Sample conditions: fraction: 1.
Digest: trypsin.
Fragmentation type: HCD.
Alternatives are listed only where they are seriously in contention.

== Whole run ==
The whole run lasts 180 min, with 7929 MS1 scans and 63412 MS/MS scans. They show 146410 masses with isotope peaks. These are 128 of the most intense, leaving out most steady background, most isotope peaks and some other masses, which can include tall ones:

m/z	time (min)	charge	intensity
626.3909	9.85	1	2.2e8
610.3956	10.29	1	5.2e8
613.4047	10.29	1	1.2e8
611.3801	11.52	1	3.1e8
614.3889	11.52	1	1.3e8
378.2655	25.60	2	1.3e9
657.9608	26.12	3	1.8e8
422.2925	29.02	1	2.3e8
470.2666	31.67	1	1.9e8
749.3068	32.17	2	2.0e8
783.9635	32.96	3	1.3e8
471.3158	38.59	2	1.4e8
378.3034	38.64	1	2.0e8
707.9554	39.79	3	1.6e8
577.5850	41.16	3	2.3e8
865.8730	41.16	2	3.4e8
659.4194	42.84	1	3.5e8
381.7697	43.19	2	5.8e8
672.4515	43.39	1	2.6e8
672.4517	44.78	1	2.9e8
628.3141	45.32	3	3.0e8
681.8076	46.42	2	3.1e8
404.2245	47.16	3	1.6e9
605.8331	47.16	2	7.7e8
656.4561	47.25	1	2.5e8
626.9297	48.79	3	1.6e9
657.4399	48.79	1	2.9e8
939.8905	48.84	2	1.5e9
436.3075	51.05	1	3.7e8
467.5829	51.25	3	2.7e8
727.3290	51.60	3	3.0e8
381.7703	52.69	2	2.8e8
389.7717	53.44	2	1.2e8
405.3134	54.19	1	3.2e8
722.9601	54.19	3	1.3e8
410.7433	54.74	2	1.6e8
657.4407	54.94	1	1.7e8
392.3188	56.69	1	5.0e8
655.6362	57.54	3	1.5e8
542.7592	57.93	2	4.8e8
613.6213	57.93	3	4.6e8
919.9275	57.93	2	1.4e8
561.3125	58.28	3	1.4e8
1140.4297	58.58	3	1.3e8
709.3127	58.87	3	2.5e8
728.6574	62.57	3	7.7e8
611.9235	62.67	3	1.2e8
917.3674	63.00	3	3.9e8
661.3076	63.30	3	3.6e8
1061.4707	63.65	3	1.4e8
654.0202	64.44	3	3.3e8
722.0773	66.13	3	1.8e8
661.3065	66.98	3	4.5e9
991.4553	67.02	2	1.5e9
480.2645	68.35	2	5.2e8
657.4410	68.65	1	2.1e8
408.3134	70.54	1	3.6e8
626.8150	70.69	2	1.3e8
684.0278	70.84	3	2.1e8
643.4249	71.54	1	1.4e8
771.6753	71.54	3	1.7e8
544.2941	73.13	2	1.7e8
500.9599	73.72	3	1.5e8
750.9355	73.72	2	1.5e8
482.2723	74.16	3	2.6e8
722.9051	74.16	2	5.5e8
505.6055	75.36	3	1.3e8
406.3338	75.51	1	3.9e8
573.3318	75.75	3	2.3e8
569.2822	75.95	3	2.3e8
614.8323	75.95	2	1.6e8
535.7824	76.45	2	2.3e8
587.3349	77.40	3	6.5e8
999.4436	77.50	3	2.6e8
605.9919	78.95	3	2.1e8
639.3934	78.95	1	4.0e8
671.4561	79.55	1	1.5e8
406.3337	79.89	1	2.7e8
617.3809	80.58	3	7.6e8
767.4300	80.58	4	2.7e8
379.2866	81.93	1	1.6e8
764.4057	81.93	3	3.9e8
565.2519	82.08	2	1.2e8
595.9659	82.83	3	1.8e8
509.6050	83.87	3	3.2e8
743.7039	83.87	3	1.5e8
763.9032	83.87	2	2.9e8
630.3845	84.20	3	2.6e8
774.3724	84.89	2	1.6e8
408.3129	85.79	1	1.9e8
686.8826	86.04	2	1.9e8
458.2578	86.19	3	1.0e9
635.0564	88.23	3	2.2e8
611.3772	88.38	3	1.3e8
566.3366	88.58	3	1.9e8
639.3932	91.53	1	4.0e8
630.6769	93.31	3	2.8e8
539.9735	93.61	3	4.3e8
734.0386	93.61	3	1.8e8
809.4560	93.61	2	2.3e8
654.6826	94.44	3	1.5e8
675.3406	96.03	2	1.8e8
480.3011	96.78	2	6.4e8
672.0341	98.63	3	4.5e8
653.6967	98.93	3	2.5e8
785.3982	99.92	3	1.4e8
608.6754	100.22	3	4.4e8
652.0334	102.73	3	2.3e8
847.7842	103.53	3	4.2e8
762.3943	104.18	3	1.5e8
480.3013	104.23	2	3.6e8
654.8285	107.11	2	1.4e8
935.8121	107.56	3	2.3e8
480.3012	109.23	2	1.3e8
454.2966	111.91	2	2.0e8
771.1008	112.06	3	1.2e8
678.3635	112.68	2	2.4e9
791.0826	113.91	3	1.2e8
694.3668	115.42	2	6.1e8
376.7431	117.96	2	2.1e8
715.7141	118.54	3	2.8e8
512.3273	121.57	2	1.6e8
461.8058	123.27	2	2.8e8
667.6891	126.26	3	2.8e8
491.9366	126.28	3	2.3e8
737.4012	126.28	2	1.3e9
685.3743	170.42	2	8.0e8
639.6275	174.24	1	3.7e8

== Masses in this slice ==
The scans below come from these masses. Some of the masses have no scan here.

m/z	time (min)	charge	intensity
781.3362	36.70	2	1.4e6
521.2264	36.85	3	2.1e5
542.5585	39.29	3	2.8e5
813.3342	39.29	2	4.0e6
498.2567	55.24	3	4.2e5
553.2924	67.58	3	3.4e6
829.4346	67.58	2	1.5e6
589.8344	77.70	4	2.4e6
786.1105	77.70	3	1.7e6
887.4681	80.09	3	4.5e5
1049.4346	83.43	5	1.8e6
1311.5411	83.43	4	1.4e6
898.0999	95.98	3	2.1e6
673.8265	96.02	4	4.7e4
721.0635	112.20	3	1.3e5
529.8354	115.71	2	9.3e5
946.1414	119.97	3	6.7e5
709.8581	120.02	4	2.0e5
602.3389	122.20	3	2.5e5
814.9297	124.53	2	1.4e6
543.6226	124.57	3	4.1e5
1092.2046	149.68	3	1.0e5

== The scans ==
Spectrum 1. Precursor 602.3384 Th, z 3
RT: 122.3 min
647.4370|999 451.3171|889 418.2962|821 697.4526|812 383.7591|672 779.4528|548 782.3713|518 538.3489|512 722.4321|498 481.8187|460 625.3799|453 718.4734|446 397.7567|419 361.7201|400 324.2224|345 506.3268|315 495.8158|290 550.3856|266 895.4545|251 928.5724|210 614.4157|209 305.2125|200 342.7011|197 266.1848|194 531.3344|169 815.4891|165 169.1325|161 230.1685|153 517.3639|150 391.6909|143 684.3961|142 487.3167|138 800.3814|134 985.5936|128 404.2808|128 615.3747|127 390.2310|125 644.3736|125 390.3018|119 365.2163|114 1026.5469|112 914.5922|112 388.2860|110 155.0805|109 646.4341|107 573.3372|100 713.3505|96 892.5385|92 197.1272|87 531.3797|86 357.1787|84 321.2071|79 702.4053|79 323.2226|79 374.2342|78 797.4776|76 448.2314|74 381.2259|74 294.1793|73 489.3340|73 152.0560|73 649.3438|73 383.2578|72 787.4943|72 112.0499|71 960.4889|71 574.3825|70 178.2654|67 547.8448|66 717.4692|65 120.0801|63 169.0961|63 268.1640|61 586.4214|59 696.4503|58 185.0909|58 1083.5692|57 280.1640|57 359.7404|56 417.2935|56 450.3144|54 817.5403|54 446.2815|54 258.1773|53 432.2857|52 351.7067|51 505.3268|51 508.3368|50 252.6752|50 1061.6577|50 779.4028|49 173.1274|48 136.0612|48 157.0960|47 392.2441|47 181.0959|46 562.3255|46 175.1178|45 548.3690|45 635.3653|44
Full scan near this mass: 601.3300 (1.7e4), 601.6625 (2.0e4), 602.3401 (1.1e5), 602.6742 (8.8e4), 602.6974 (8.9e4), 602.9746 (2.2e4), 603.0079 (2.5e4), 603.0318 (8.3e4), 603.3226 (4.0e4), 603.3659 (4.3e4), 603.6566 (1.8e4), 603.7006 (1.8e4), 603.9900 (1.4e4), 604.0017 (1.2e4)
Peak annotations: no ion series assigned
Putative IDs: no confident match

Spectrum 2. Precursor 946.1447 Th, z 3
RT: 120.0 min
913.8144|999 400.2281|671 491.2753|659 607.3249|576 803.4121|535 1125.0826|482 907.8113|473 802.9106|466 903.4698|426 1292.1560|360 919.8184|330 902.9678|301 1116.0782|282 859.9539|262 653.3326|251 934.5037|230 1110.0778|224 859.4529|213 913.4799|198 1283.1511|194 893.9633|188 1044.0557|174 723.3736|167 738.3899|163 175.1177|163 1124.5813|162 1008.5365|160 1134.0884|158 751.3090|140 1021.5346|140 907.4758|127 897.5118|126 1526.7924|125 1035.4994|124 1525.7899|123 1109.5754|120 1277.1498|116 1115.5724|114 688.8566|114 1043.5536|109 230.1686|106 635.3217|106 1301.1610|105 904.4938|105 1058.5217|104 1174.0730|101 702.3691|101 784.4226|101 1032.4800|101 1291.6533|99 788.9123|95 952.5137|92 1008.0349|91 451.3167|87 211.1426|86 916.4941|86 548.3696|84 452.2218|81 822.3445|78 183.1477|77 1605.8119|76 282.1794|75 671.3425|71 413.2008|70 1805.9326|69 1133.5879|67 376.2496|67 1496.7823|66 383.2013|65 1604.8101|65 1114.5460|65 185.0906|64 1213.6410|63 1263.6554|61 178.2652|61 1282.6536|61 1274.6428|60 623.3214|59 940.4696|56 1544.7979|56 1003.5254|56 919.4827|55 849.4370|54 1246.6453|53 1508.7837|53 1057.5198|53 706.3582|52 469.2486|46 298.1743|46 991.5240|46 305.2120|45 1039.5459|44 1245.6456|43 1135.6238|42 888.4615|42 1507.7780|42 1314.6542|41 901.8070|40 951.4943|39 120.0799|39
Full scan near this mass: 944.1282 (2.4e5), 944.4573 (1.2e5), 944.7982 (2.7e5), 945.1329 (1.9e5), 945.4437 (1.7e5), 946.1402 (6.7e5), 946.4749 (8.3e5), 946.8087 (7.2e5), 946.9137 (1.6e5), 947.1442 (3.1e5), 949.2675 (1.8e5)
Peak annotations:
- 175.1177: y1
- 282.1794: int. PLA
- 298.1743: int. PSL
- 305.2120: intact tag
- 376.2496: b1
- 383.2013: y3-NH3
- 400.2281: y3
- 413.2008: int. PSLD
- 469.2486: y4-H3PO4
- 491.2753: b2
- 607.3249: b9^2
- 653.3326: y6-H3PO4
- 688.8566: b10^2
- 738.3899: b11^2
- 751.3090: y6
- 784.4226: b5-NH3
- 802.9106: b12^2
- 803.4121: b12^2+i
- 822.3445: y7
- 859.4529: b13^2
- 859.9539: b13^2+i
- 893.9633: b14-H2O^2
- 902.9678: b14^2
- 903.4698: b14^2+i
- 913.4799: precursor-H3PO4^3
- 934.5037: y9-H3PO4
- 940.4696: precursor-NH3^3
- 951.4943: b15^2
- 1008.0349: b16^2
- 1008.5365: b16^2+i
- 1021.5346: y10-H3PO4
- 1032.4800: y9
- 1043.5536: b17^2
- 1044.0557: b17^2+i
- 1124.5813: y21-H3PO4^2
- 1213.6410: b9
- 1263.6554: y12-H3PO4
- 1282.6536: b22-H3PO4^2
- 1525.7899: y14-H3PO4
- 1526.7924: y14-H3PO4+i
- 1604.8101: b12
- 1605.8119: b12+i
Putative IDs:
- [+304.2071]-ADGPRPSLDYVELSPLAPSS[+79.9663]PQR, 0.98

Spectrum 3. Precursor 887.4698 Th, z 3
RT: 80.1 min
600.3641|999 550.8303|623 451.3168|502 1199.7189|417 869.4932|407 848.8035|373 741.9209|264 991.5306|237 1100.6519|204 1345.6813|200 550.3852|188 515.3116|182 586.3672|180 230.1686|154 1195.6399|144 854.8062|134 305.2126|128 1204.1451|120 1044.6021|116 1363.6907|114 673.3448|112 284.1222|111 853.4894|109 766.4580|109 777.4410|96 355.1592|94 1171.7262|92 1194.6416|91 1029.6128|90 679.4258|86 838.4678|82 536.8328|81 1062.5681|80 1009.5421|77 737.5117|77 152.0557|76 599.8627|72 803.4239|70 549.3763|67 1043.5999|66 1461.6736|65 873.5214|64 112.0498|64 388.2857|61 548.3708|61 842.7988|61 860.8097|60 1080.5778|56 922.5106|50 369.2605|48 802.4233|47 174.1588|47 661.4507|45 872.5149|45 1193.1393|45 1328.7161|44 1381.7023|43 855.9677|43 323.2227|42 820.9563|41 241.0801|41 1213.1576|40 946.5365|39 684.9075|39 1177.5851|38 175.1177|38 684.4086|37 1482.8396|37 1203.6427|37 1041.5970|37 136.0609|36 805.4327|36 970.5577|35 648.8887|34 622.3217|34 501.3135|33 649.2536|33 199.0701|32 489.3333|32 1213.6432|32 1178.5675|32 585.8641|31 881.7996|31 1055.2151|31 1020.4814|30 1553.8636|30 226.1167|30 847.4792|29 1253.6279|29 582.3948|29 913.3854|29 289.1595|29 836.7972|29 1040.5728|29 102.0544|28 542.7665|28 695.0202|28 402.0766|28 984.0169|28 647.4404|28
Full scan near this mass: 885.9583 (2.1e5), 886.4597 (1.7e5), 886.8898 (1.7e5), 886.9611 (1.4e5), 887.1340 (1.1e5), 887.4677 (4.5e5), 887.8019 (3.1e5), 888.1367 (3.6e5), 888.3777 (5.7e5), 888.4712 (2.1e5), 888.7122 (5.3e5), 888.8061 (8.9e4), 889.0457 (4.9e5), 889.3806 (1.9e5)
Peak annotations:
- 102.0544: imm E
- 284.1222: int. PAD
- 305.2126: intact tag
- 355.1592: int. PADA
- 369.2605: b1^2
- 451.3168: y1
- 515.3116: b3^2
- 550.3852: y2
- 550.8303: b4^2
- 600.3641: b5^2
- 648.8887: b6^2
- 679.4258: y3
- 684.4086: b7^2
- 684.9075: b7^2+i
- 737.5117: b1
- 741.9209: b8^2
- 766.4580: y4
- 777.4410: b9^2
- 820.9563: b10^2
- 853.4894: y5
- 854.8062: precursor-H3PO4^3
- 922.5106: y6-H3PO4
- 1009.5421: y7-H3PO4
- 1020.4814: y6
- 1029.6128: b3
- 1080.5778: y8-H3PO4
- 1100.6519: b4
- 1171.7262: a5
- 1199.7189: b5
- 1363.6907: y11-H3PO4
- 1461.6736: y11
- 1482.8396: b8
- 1553.8636: b9
Putative IDs:
- [+304.2071]-K[+304.2071]YEAVPADASS[+79.9663]SSEVK[+304.2071], 0.95

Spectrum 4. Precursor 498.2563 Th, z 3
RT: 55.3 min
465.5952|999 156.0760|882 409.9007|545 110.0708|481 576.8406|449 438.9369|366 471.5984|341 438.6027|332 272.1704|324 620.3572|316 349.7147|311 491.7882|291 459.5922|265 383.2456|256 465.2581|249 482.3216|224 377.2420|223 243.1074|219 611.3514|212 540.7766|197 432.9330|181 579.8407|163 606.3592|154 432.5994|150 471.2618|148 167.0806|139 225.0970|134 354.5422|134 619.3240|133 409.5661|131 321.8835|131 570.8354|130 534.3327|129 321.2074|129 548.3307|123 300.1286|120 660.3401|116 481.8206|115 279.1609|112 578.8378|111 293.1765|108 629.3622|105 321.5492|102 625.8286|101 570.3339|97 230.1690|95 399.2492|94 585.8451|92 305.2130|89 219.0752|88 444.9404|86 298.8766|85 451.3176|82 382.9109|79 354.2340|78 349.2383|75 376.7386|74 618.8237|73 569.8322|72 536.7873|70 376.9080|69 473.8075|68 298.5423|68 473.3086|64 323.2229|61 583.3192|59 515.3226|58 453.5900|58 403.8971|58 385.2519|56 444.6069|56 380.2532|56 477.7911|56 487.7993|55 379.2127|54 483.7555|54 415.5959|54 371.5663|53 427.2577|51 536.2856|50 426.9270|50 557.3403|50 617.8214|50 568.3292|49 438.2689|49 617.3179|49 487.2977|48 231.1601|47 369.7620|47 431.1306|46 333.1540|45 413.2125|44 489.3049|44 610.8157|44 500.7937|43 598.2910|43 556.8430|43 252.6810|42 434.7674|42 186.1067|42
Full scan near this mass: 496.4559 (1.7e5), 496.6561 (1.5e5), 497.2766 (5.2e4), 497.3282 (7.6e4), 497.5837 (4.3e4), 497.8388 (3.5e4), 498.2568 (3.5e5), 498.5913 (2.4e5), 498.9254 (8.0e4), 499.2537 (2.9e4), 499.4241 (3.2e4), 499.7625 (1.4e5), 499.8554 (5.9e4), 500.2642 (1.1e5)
Peak annotations:
- 110.0708: imm H
- 156.0760: y1
- 225.0970: y2-H2O
- 231.1601: b1^2
- 243.1074: y2
- 300.1286: y3
- 305.2130: intact tag
- 349.7147: b4-H3PO4^2
- 399.2492: b5-H3PO4^2
- 413.2125: y4
- 434.7674: b6-H3PO4^2
- 465.5952: precursor-H3PO4^3
- 483.7555: b6^2
- 491.7882: b7-H3PO4^2
- 515.3226: b2-NH3
- 540.7766: b7^2
- 548.3307: b8-H3PO4^2
- 576.8406: b9-H3PO4^2
- 598.2910: y6
- 617.3179: b9-NH3^2
- 617.8214: b9-NH3^2+i
- 620.3572: b10-H3PO4^2
- 625.8286: b9^2
- 660.3401: b10-H2O^2
Putative IDs:
- [+304.2071]-RAPS[+79.9663]VANIGSH, 0.99

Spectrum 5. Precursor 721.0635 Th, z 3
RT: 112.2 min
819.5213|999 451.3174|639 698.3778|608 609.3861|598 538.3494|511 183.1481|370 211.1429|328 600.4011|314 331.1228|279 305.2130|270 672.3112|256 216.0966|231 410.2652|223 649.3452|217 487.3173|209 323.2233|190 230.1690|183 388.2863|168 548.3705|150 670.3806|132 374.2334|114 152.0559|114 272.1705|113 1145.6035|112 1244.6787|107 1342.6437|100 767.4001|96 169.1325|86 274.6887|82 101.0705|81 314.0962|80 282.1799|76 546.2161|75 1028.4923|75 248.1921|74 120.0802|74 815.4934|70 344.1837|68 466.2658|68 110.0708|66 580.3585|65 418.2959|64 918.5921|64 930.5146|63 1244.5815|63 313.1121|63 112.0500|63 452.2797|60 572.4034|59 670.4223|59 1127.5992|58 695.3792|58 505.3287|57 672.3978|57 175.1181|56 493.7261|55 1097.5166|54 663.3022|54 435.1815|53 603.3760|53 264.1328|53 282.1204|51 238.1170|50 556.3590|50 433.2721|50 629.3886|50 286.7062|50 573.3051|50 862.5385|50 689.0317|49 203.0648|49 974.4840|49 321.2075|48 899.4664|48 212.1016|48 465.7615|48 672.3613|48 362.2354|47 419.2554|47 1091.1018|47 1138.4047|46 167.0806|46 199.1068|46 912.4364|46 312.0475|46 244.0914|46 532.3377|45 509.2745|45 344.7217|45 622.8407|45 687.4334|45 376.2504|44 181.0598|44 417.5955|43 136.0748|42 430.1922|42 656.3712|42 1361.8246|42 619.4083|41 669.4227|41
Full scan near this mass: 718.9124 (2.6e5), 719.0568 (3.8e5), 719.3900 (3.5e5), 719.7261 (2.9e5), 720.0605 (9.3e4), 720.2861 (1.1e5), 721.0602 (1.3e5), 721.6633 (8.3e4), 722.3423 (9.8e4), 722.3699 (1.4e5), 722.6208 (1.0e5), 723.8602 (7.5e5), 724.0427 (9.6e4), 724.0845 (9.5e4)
Peak annotations:
- 101.0705: imm Q
- 183.1481: int. PL-CO
- 203.0648: int. DS
- 211.1429: int. PL
- 216.0966: int. SQ
- 244.0914: int. QD
- 282.1799: int. PLA
- 305.2130: intact tag
- 313.1121: int. SQD-H2O
- 331.1228: int. SQD
- 410.2652: y5^2
- 430.1922: int. DSQV
- 451.3174: y1
- 487.3173: b2-H3PO4
- 538.3494: y2
- 600.4011: b3-H3PO4
- 609.3861: y3
- 670.3806: a3
- 687.4334: b4-H3PO4
- 698.3778: b3
- 767.4001: b4-H2O
- 815.4934: b5-H3PO4
- 819.5213: y5
- 918.5921: y6
- 930.5146: b6-H3PO4
- 1028.4923: b6
- 1097.5166: b7-H2O
- 1145.6035: b8-H3PO4
- 1244.6787: b9-H3PO4
- 1342.6437: b9
Putative IDs:
- [+304.2071]-S[+79.9663]LISQDSQVPLASK[+304.2071], 0.98

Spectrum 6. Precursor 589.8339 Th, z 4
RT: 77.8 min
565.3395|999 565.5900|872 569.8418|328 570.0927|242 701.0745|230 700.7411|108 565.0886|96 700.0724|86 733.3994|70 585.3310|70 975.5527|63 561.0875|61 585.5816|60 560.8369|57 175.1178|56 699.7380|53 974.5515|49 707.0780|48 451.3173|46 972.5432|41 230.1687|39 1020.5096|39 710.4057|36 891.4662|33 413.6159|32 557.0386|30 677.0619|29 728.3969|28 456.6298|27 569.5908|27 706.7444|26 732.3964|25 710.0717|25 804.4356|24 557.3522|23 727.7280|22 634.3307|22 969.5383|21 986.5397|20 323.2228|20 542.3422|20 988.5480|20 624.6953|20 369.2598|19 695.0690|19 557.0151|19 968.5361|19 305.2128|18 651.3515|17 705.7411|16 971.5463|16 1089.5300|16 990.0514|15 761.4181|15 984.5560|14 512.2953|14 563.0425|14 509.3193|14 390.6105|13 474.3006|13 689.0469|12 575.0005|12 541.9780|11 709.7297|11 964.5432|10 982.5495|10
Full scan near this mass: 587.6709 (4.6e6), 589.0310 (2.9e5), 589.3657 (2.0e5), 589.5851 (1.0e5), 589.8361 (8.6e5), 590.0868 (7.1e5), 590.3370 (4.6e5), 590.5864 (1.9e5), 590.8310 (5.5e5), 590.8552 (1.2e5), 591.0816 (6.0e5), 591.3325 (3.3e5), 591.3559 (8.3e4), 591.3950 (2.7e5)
Peak annotations:
- 175.1178: y1
- 305.2128: intact tag
- 369.2598: b1^2
- 390.6105: b2^3
- 474.3006: y4
- 541.9780: b6^3
- 565.3395: precursor-H3PO4^4
- 565.5900: precursor-H3PO4^4+i
- 575.0005: b7^3
- 585.3310: precursor-H2O^4
- 585.5816: precursor-NH3^4
- 634.3307: y5
- 733.3994: y6
- 761.4181: y11-H3PO4^2
- 804.4356: y7
- 891.4662: y8
- 1020.5096: y9
- 1089.5300: y10-H3PO4
Putative IDs:
- [+304.2071]-K[+304.2071]K[+304.2071]S[+79.9663]ESAVC[+57.0215]SLVR, 0.95

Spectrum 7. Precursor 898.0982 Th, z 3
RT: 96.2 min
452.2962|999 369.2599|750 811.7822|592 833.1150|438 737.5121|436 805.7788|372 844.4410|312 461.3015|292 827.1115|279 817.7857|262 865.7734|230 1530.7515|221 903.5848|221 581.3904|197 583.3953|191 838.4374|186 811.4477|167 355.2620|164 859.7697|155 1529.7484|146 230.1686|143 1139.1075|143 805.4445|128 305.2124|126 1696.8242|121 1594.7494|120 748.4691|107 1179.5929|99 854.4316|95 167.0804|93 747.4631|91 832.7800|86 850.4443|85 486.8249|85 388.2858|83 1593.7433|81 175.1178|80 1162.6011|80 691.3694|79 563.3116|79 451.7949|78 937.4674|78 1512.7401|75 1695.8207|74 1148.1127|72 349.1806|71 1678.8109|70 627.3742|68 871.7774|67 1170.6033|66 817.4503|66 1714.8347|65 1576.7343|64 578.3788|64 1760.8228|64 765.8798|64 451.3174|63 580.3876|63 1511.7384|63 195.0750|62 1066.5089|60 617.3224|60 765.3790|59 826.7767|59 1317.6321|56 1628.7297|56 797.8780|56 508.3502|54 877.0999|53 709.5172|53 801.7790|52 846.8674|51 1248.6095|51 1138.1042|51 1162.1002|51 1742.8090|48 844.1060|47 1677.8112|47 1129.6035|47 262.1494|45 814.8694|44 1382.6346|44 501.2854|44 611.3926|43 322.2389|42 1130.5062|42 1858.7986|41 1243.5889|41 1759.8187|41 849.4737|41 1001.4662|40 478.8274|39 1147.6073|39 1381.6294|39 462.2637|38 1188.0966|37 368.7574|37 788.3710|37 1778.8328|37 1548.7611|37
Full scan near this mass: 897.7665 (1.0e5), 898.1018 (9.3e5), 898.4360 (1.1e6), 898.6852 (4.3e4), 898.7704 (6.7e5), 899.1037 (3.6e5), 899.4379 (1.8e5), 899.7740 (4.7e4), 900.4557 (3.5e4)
Peak annotations:
- 175.1178: y1
- 262.1494: y2
- 305.2124: intact tag
- 349.1806: y3
- 369.2599: b1^2
- 452.2962: b3-H3PO4^2
- 462.2637: y4
- 501.2854: b3^2
- 563.3116: y5
- 691.3694: y6
- 709.5172: a1
- 737.5121: b1
- 854.4316: y7
- 903.5848: b3-H3PO4
- 937.4674: y8-CH4SO
- 1001.4662: y8
- 1066.5089: y9-CH4SO
- 1130.5062: y9
- 1179.5929: y10-CH4SO
- 1243.5889: y10
- 1593.7433: y14-H3PO4
- 1594.7494: y14-H3PO4+i
Putative IDs:
- [+304.2071]-K[+304.2071]PS[+79.9663]PPSS[+79.9663]LEM[+15.9949]YQTLSSR, 0.60
- [+304.2071]-K[+304.2071]PS[+79.9663]PPS[+79.9663]SLEM[+15.9949]YQTLSSR, 0.35
Localization is not certain.

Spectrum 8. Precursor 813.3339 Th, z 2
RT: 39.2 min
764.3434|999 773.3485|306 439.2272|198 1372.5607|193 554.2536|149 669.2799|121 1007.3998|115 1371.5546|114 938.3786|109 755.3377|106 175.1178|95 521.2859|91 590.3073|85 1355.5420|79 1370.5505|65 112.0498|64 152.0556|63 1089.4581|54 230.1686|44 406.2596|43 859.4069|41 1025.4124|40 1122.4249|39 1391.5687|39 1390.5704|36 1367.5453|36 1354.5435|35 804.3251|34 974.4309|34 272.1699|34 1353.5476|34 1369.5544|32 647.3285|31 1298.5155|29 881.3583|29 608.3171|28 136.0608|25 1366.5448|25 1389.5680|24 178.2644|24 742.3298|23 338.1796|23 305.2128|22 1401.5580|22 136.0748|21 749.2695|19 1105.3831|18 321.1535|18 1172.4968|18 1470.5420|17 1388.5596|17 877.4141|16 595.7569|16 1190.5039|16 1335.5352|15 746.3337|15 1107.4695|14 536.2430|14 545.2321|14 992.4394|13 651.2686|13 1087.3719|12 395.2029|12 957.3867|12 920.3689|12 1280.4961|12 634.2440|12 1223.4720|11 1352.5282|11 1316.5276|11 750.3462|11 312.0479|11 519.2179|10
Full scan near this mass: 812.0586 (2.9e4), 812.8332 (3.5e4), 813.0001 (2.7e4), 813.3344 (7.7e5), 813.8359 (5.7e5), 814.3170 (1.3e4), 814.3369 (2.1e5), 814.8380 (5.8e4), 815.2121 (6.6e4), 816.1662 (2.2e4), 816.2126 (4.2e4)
Peak annotations:
- 136.0748: imm Y
- 175.1178: y1
- 305.2128: intact tag
- 321.1535: y2-NH3
- 338.1796: y2
- 406.2596: b1
- 439.2272: y3
- 521.2859: b2
- 536.2430: y4-H2O
- 554.2536: y4
- 590.3073: b3-H3PO4
- 647.3285: b4-H3PO4
- 651.2686: y5-H2O
- 669.2799: y5
- 764.3434: precursor-H3PO4^2
- 804.3251: precursor-H2O^2
- 859.4069: b6-H3PO4
- 881.3583: y7
- 920.3689: y8-H2O
- 938.3786: y8
- 957.3867: b6
- 974.4309: b7-H3PO4
- 1007.3998: y9-H3PO4
- 1087.3719: y9-H2O
- 1089.4581: b8-H3PO4
- 1105.3831: y9
- 1122.4249: y10-H3PO4
- 1190.5039: b9-H3PO4
Putative IDs:
- [+304.2071]-TDS[+79.9663]GPDDDTYR, 0.98

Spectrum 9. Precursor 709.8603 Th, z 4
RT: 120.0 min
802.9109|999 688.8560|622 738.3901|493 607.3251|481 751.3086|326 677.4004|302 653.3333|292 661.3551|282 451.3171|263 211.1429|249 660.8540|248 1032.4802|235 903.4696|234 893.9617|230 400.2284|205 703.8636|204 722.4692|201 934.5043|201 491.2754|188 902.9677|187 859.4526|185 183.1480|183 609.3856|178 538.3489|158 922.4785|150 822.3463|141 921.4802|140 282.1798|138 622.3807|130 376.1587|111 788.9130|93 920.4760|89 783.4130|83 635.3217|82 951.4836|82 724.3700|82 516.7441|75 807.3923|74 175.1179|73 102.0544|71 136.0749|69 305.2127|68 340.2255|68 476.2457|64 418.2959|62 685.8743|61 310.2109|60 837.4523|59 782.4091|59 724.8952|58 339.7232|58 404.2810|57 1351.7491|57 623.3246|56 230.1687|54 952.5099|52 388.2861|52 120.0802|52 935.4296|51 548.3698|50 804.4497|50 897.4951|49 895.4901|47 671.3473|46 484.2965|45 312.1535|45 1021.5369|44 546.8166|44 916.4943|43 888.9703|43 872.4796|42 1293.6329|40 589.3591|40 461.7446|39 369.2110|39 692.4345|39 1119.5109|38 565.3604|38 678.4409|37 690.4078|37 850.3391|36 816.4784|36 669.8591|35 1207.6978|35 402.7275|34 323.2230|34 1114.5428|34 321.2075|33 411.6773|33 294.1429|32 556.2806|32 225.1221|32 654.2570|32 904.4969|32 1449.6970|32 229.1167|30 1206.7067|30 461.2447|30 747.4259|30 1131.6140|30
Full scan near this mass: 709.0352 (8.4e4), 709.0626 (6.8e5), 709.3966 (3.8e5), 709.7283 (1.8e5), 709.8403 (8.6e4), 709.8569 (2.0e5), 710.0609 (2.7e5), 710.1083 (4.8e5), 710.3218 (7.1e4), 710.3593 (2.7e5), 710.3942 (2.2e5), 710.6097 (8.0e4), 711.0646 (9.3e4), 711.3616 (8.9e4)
Same neutral mass as scan 2, at another charge and at about the same time. Recurring here: that scan's b12^2, b13^2, b14^2, y1, y3, y6, y7 and y9.
Peak annotations:
- 102.0544: imm E
- 136.0749: imm Y
- 175.1179: y1
- 183.1480: int. PL-CO
- 211.1429: int. PL
- 229.1167: int. LD
- 282.1798: int. PLA
- 305.2127: intact tag
- 369.2110: int. SPLA
- 376.1587: y6^2
- 400.2284: y3
- 411.6773: y7^2
- 491.2754: b2
- 516.7441: y9^2
- 556.2806: y5-H3PO4
- 607.3251: b9^2
- 653.3333: y6-H3PO4
- 654.2570: y5
- 688.8560: b10^2
- 724.3700: y7-H3PO4
- 738.3901: b11^2
- 751.3086: y6
- 802.9109: b12^2
- 822.3463: y7
- 837.4523: y8-H3PO4
- 859.4526: b13^2
- 893.9617: b14-H2O^2
- 902.9677: b14^2
- 903.4696: b14^2+i
- 934.5043: y9-H3PO4
- 935.4296: y8
- 1021.5369: y10-H3PO4
- 1032.4802: y9
- 1119.5109: y10
Putative IDs:
- [+304.2071]-ADGPRPSLDYVELSPLAPSS[+79.9663]PQR, 0.85
- [+304.2071]-ADGPRPSLDYVELSPLAPS[+79.9663]SPQR, 0.15
Localization is not certain.

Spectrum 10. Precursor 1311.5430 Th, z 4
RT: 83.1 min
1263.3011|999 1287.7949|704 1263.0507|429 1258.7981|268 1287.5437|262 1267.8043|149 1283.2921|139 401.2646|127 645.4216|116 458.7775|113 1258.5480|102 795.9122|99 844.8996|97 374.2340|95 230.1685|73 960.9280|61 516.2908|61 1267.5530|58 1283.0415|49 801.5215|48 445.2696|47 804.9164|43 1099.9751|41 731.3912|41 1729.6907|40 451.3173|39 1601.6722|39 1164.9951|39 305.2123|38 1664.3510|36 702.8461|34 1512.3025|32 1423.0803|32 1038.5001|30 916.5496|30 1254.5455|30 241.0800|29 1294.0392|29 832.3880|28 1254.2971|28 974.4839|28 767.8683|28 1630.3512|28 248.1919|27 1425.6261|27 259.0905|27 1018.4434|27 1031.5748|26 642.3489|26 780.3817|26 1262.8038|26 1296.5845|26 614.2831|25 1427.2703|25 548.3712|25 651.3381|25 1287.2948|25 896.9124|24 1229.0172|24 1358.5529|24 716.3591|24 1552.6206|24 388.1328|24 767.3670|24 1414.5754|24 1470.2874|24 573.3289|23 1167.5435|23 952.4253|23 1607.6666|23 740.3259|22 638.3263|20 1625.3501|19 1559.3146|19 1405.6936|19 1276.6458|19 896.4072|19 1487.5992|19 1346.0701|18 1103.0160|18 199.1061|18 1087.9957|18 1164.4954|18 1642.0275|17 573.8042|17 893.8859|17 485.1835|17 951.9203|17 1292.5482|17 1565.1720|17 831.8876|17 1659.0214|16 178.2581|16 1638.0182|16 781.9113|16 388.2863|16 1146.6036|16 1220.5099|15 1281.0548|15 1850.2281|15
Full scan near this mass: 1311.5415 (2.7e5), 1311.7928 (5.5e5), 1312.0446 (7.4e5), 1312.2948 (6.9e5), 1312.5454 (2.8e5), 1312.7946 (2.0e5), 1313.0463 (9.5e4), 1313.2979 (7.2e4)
Peak annotations:
- 305.2123: intact tag
- 388.1328: int. EEE
- 401.2646: y4^2
- 445.2696: b2-H3PO4
- 451.3173: y1
- 458.7775: y5^2
- 485.1835: int. EEEP
- 516.2908: y6^2
- 548.3712: y2
- 573.3289: b4-H3PO4
- 573.8042: y7^2
- 614.2831: b3
- 638.3263: y8^2
- 645.4216: y3
- 651.3381: b7-H3PO4^2
- 702.8461: y9^2
- 740.3259: b5-H3PO4
- 767.3670: y10^2
- 767.8683: y10^2+i
- 780.3817: b9-H3PO4^2
- 801.5215: y4
- 831.8876: y11^2
- 832.3880: y11^2+i
- 844.8996: b10-H3PO4^2
- 893.8859: b10^2
- 896.4072: y12^2
- 896.9124: y12^2+i
- 916.5496: y5
- 951.9203: y13-H2O^2
- 952.4253: y13-NH3^2
- 960.9280: y13^2
- 1018.4434: y14^2
- 1031.5748: y6
- 1099.9751: y15^2
- 1146.6036: y7
- 1164.4954: y16^2
- 1164.9951: y16^2+i
- 1220.5099: y17-NH3^2
- 1229.0172: y17^2
Putative IDs:
- [+304.2071]-S[+79.9663]AAGS[+79.9663]EK[+304.2071]EEEPEEEEEEEEEYDEEEEEEDDDRPPK[+304.2071], 0.98

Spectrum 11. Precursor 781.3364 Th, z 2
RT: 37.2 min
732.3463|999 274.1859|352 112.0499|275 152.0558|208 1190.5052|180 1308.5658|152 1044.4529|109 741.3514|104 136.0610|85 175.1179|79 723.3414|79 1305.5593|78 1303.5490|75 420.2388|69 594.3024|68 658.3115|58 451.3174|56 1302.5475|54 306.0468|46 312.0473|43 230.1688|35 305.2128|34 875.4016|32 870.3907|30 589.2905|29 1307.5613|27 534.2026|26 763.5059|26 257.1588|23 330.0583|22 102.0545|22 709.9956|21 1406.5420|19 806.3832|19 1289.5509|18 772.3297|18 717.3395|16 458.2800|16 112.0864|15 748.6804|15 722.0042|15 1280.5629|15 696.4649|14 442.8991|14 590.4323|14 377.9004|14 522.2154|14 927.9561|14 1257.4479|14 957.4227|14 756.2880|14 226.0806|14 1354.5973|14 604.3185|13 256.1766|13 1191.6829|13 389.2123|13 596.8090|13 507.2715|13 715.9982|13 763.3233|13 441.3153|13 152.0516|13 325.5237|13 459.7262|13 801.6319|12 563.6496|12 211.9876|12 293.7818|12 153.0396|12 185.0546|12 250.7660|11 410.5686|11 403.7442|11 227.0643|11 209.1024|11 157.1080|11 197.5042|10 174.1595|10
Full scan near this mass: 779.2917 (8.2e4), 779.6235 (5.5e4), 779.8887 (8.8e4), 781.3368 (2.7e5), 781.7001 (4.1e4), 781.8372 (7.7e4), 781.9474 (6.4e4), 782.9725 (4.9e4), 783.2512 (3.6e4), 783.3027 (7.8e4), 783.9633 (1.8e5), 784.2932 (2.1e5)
Peak annotations:
- 102.0545: imm E
- 112.0864: imm R-NH3
- 157.1080: y1-H2O
- 175.1179: y1
- 256.1766: y2-H2O
- 257.1588: y2-NH3
- 274.1859: y2
- 305.2128: intact tag
- 389.2123: y3
- 420.2388: b1
- 507.2715: b2
- 589.2905: y5
- 594.3024: b3
- 658.3115: y6-H3PO4
- 732.3463: precursor-H3PO4^2
- 756.2880: y6
- 772.3297: precursor-H2O^2
- 806.3832: b5
- 870.3907: y8-H3PO4
- 875.4016: b6-H3PO4
- 957.4227: y9-H3PO4
- 1044.4529: y10-H3PO4
- 1190.5052: b9-H3PO4
Putative IDs:
- [+304.2071]-DSSPDS[+79.9663]AEDVR, 0.99

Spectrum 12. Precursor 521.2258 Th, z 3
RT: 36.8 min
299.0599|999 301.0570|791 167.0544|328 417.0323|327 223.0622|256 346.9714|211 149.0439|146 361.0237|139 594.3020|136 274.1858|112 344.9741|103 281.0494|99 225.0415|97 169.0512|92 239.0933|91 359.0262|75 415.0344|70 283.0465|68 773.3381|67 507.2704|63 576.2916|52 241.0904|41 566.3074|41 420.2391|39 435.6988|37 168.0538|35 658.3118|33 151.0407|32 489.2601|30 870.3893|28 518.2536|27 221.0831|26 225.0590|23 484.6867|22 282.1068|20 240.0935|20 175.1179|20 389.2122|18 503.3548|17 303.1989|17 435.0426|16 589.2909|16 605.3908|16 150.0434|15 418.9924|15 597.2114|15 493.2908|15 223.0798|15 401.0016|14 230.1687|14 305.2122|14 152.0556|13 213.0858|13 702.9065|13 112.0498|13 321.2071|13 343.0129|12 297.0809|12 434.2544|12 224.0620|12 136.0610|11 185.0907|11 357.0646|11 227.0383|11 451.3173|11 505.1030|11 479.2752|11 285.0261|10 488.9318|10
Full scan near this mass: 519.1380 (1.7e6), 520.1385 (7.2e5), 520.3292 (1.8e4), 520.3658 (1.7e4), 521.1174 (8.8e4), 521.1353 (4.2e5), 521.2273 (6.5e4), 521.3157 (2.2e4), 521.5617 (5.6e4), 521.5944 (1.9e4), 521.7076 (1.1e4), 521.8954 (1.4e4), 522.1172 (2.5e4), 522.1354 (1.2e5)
The same neutral mass as scan 11, in a different charge state and at about the same time. Shared peaks include that scan's b1, b2, b3, y1, y2, y3 and y5.
Peak annotations:
- 175.1179: y1
- 274.1858: y2
- 305.2122: intact tag
- 389.2122: y3
- 420.2391: b1
- 435.6988: y8-H3PO4^2
- 479.2752: a2
- 484.6867: y8^2
- 489.2601: b2-H2O
- 507.2704: b2
- 518.2536: y4
- 566.3074: a3
- 576.2916: b3-H2O
- 589.2909: y5
- 594.3020: b3
- 658.3118: y6-H3PO4
- 773.3381: y7-H3PO4
- 870.3893: y8-H3PO4
Putative IDs:
- [+304.2071]-DSSPDS[+79.9663]AEDVR, 0.90

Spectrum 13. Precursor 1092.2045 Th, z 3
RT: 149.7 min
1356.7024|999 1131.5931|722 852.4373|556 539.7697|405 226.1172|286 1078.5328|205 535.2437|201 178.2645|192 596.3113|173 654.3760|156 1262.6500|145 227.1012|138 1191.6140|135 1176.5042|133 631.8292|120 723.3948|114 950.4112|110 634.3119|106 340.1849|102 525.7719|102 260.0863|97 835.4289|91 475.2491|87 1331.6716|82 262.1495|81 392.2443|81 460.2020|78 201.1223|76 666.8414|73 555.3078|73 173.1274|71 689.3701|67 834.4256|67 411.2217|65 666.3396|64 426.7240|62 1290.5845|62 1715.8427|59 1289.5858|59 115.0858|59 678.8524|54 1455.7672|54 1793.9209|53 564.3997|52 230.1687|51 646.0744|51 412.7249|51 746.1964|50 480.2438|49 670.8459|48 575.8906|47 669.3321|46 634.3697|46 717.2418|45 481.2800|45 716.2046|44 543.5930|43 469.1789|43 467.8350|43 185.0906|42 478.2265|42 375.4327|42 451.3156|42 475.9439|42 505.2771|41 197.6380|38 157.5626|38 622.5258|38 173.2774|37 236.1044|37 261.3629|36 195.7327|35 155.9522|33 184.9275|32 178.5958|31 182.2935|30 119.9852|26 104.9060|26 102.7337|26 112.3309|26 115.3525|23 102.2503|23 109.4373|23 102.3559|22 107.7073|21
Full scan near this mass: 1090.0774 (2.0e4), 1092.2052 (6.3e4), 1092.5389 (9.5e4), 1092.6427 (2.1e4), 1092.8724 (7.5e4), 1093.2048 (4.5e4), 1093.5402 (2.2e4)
Peak annotations:
- 173.1274: int. SL-CO
- 185.0906: int. PS
- 201.1223: int. SL
- 226.1172: int. PQ
- 227.1012: int. EP
- 260.0863: int. SGD
- 262.1495: y2
- 340.1849: int. PEL
- 392.2443: b1
- 411.2217: int. PELA
- 478.2265: y4
- 535.2437: y5
- 555.3078: b2
- 634.3119: y6
- 654.3760: b3
- 678.8524: y13^2
- 723.3948: b4-H3PO4
- 834.4256: y8
- 852.4373: b5-H3PO4
- 950.4112: b5
- 1078.5328: b7-H3PO4
- 1131.5931: y11
- 1176.5042: b7
- 1191.6140: b8-H3PO4
- 1262.6500: b9-H3PO4
- 1289.5858: b8
- 1290.5845: b8+i
- 1356.7024: y13
- 1455.7672: y14
Putative IDs:
- [+304.2071]-SYVS[+79.9663]EPELASLSGDVPQPSLSLVGSESR, 0.98

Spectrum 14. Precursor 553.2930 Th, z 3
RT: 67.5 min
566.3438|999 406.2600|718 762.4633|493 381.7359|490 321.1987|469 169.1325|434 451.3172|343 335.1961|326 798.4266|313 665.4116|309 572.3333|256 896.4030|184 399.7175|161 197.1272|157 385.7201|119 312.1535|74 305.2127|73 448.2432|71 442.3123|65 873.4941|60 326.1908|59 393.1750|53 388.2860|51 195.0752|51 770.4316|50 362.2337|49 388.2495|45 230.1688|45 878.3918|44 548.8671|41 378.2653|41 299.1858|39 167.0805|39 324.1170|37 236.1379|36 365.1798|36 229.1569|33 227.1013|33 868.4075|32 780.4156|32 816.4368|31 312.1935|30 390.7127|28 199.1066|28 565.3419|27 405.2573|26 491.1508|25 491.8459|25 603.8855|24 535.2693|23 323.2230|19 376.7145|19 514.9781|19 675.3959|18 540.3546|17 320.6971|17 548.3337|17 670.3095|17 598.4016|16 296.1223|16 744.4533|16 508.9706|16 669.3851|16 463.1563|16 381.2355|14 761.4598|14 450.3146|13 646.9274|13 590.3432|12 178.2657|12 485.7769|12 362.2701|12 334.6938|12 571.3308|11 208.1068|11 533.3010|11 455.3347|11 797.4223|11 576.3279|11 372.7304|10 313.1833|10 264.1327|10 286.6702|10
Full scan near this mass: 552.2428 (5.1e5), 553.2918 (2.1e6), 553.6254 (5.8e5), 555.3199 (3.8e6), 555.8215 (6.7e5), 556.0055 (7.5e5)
Peak annotations:
- 169.1325: int. PV-CO
- 197.1272: int. PV
- 199.1066: int. PE-CO
- 227.1013: int. PE
- 305.2127: intact tag
- 312.1535: int. PVD
- 372.7304: y4-H2O^2
- 378.2653: a1
- 381.7359: y4^2
- 406.2600: b1
- 451.3172: y1
- 485.7769: y6-H2O^2
- 491.1508: int. PS[+79.9663]PE
- 548.3337: y2-H2O
- 566.3438: y2
- 572.3333: b3-H3PO4
- 665.4116: y3
- 669.3851: b4-H3PO4
- 670.3095: b3
- 744.4533: y4-H2O
- 762.4633: y4
- 798.4266: b5-H3PO4
- 868.4075: a5
- 873.4941: y5-H2O
- 878.3918: b5-H2O
- 896.4030: b5
Putative IDs:
- [+304.2071]-TPS[+79.9663]PEPVDK[+304.2071], 0.98

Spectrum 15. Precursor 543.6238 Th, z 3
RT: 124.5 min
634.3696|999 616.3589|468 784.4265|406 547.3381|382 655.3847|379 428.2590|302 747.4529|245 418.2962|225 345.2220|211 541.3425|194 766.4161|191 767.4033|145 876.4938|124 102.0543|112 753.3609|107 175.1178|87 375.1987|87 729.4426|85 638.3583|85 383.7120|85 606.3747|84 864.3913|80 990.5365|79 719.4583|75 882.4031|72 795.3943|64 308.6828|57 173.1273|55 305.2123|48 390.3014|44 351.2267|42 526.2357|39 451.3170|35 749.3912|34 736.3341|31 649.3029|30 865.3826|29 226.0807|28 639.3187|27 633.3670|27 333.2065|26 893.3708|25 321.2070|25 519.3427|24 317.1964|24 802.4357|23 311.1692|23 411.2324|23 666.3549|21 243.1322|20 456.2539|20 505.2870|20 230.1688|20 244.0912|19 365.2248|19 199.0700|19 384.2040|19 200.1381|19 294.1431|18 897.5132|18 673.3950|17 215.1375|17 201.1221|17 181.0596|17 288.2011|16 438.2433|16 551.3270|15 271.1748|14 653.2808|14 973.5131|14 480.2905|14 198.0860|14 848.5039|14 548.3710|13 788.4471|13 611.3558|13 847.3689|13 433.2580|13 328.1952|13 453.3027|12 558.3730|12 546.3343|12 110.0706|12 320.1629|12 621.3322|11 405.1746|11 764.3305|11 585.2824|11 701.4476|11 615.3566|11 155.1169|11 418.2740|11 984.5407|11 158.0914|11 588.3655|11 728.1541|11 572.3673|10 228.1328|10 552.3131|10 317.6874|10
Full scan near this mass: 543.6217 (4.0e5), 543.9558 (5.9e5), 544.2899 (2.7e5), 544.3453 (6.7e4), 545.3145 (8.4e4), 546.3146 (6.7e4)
Peak annotations:
- 102.0543: imm E
- 158.0914: y1-NH3
- 173.1273: int. SI-CO
- 175.1178: y1
- 200.1381: int. NL-CO
- 201.1221: int. SI
- 215.1375: int. IE-CO
- 226.0807: int. EN-H2O
- 228.1328: int. NL
- 243.1322: int. IE
- 244.0912: int. EN
- 271.1748: y2-NH3
- 288.2011: y2
- 305.2123: intact tag
- 320.1629: y5^2
- 328.1952: y3-NH3
- 345.2220: y3
- 390.3014: a1
- 418.2962: b1
- 428.2590: y4-H3PO4
- 519.3427: a2
- 526.2357: y4
- 541.3425: y5-H3PO4
- 547.3381: b2
- 606.3747: a3
- 616.3589: b3-H2O
- 634.3696: b3
- 639.3187: y5
- 655.3847: y6-H3PO4
- 719.4583: a4
- 729.4426: b4-H2O
- 736.3341: y6-NH3
- 747.4529: b4
- 753.3609: y6
- 784.4265: y7-H3PO4
- 848.5039: a5
- 864.3913: y7-H2O
- 865.3826: y7-NH3
- 876.4938: b5
- 882.4031: y7
- 897.5132: y8-H3PO4
- 973.5131: b6-NH3
- 984.5407: y9-H3PO4
- 990.5365: b6
Putative IDs:
- [+304.2071]-LESIENLT[+79.9663]GLR, 0.99

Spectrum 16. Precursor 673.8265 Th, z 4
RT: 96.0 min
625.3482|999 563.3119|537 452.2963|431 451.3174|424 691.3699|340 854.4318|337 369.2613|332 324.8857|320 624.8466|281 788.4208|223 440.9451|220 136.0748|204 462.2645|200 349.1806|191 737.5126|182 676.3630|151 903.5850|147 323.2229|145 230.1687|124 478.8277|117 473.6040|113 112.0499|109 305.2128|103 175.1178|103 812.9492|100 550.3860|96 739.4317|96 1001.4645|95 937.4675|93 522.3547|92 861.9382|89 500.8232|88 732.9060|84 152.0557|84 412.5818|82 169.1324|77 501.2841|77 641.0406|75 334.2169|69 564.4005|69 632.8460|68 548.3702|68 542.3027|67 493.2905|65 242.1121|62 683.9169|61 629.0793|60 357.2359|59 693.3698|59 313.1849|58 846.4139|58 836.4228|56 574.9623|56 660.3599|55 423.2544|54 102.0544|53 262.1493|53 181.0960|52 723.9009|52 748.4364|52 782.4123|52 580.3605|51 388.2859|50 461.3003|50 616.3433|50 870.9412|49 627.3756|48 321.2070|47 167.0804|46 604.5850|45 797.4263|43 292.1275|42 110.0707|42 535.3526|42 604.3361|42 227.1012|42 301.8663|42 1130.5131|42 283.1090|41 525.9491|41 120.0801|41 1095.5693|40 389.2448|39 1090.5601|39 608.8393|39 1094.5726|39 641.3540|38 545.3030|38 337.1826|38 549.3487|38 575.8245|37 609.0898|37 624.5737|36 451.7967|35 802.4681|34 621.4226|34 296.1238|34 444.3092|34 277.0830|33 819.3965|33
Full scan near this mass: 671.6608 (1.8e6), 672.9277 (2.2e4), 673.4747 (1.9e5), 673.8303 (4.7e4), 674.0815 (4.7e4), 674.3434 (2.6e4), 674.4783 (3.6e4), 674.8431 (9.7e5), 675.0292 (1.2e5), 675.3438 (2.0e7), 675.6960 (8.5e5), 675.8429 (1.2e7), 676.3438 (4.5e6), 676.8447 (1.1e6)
Peak annotations:
- 102.0544: imm E
- 136.0748: imm Y
- 175.1178: y1
- 262.1493: y2
- 305.2128: intact tag
- 337.1826: y6-H2O^2
- 349.1806: y3
- 369.2613: b1^2
- 452.2963: b3-H3PO4^2
- 462.2645: y4
- 500.8232: b4-H3PO4^2
- 501.2841: b3^2
- 545.3030: y5-H2O
- 549.3487: b5-H3PO4^2
- 563.3119: y5
- 632.8460: b6-H3PO4^2
- 676.3630: b7-H3PO4^2
- 691.3699: y6
- 732.9060: b8-H3PO4^2
- 737.5126: b1
- 797.4263: b9-H3PO4^2
- 836.4228: y7-H2O
- 846.4139: b9^2
- 854.4318: y7
- 870.9412: b10-H3PO4^2
- 903.5850: b3-H3PO4
- 937.4675: y8-CH4SO
- 1001.4645: y8
- 1130.5131: y9
Putative IDs:
- [+304.2071]-K[+304.2071]PS[+79.9663]PPS[+79.9663]SLEM[+15.9949]YQTLSSR, 0.85
- [+304.2071]-K[+304.2071]PS[+79.9663]PPSS[+79.9663]LEM[+15.9949]YQTLSSR, 0.15
Localization is not certain.

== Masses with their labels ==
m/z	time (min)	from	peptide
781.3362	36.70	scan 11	[+304.2071]-DSSPDS[+79.9663]AEDVR
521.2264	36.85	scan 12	[+304.2071]-DSSPDS[+79.9663]AEDVR
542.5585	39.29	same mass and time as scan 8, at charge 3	[+304.2071]-TDS[+79.9663]GPDDDTYR
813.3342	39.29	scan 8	[+304.2071]-TDS[+79.9663]GPDDDTYR
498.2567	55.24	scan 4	[+304.2071]-RAPS[+79.9663]VANIGSH
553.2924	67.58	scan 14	[+304.2071]-TPS[+79.9663]PEPVDK[+304.2071]
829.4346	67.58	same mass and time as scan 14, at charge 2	[+304.2071]-TPS[+79.9663]PEPVDK[+304.2071]
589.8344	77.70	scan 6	[+304.2071]-K[+304.2071]K[+304.2071]S[+79.9663]ESAVC[+57.0215]SLVR
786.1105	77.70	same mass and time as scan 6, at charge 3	[+304.2071]-K[+304.2071]K[+304.2071]S[+79.9663]ESAVC[+57.0215]SLVR
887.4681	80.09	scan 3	[+304.2071]-K[+304.2071]YEAVPADASS[+79.9663]SSEVK[+304.2071]
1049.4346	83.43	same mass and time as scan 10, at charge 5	[+304.2071]-S[+79.9663]AAGS[+79.9663]EK[+304.2071]EEEPEEEEEEEEEYDEEEEEEDDDRPPK[+304.2071]
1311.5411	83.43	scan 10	[+304.2071]-S[+79.9663]AAGS[+79.9663]EK[+304.2071]EEEPEEEEEEEEEYDEEEEEEDDDRPPK[+304.2071]
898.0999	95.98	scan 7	[+304.2071]-K[+304.2071]PS[+79.9663]PPSS[+79.9663]LEM[+15.9949]YQTLSSR (site uncertain)
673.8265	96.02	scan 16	[+304.2071]-K[+304.2071]PS[+79.9663]PPS[+79.9663]SLEM[+15.9949]YQTLSSR (site uncertain)
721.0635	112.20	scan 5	[+304.2071]-S[+79.9663]LISQDSQVPLASK[+304.2071]
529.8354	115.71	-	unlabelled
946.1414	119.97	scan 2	[+304.2071]-ADGPRPSLDYVELSPLAPSS[+79.9663]PQR
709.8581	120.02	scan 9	[+304.2071]-ADGPRPSLDYVELSPLAPSS[+79.9663]PQR (site uncertain)
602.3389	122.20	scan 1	unlabelled
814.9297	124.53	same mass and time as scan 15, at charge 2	[+304.2071]-LESIENLT[+79.9663]GLR
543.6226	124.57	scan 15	[+304.2071]-LESIENLT[+79.9663]GLR
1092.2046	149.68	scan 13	[+304.2071]-SYVS[+79.9663]EPELASLSGDVPQPSLSLVGSESR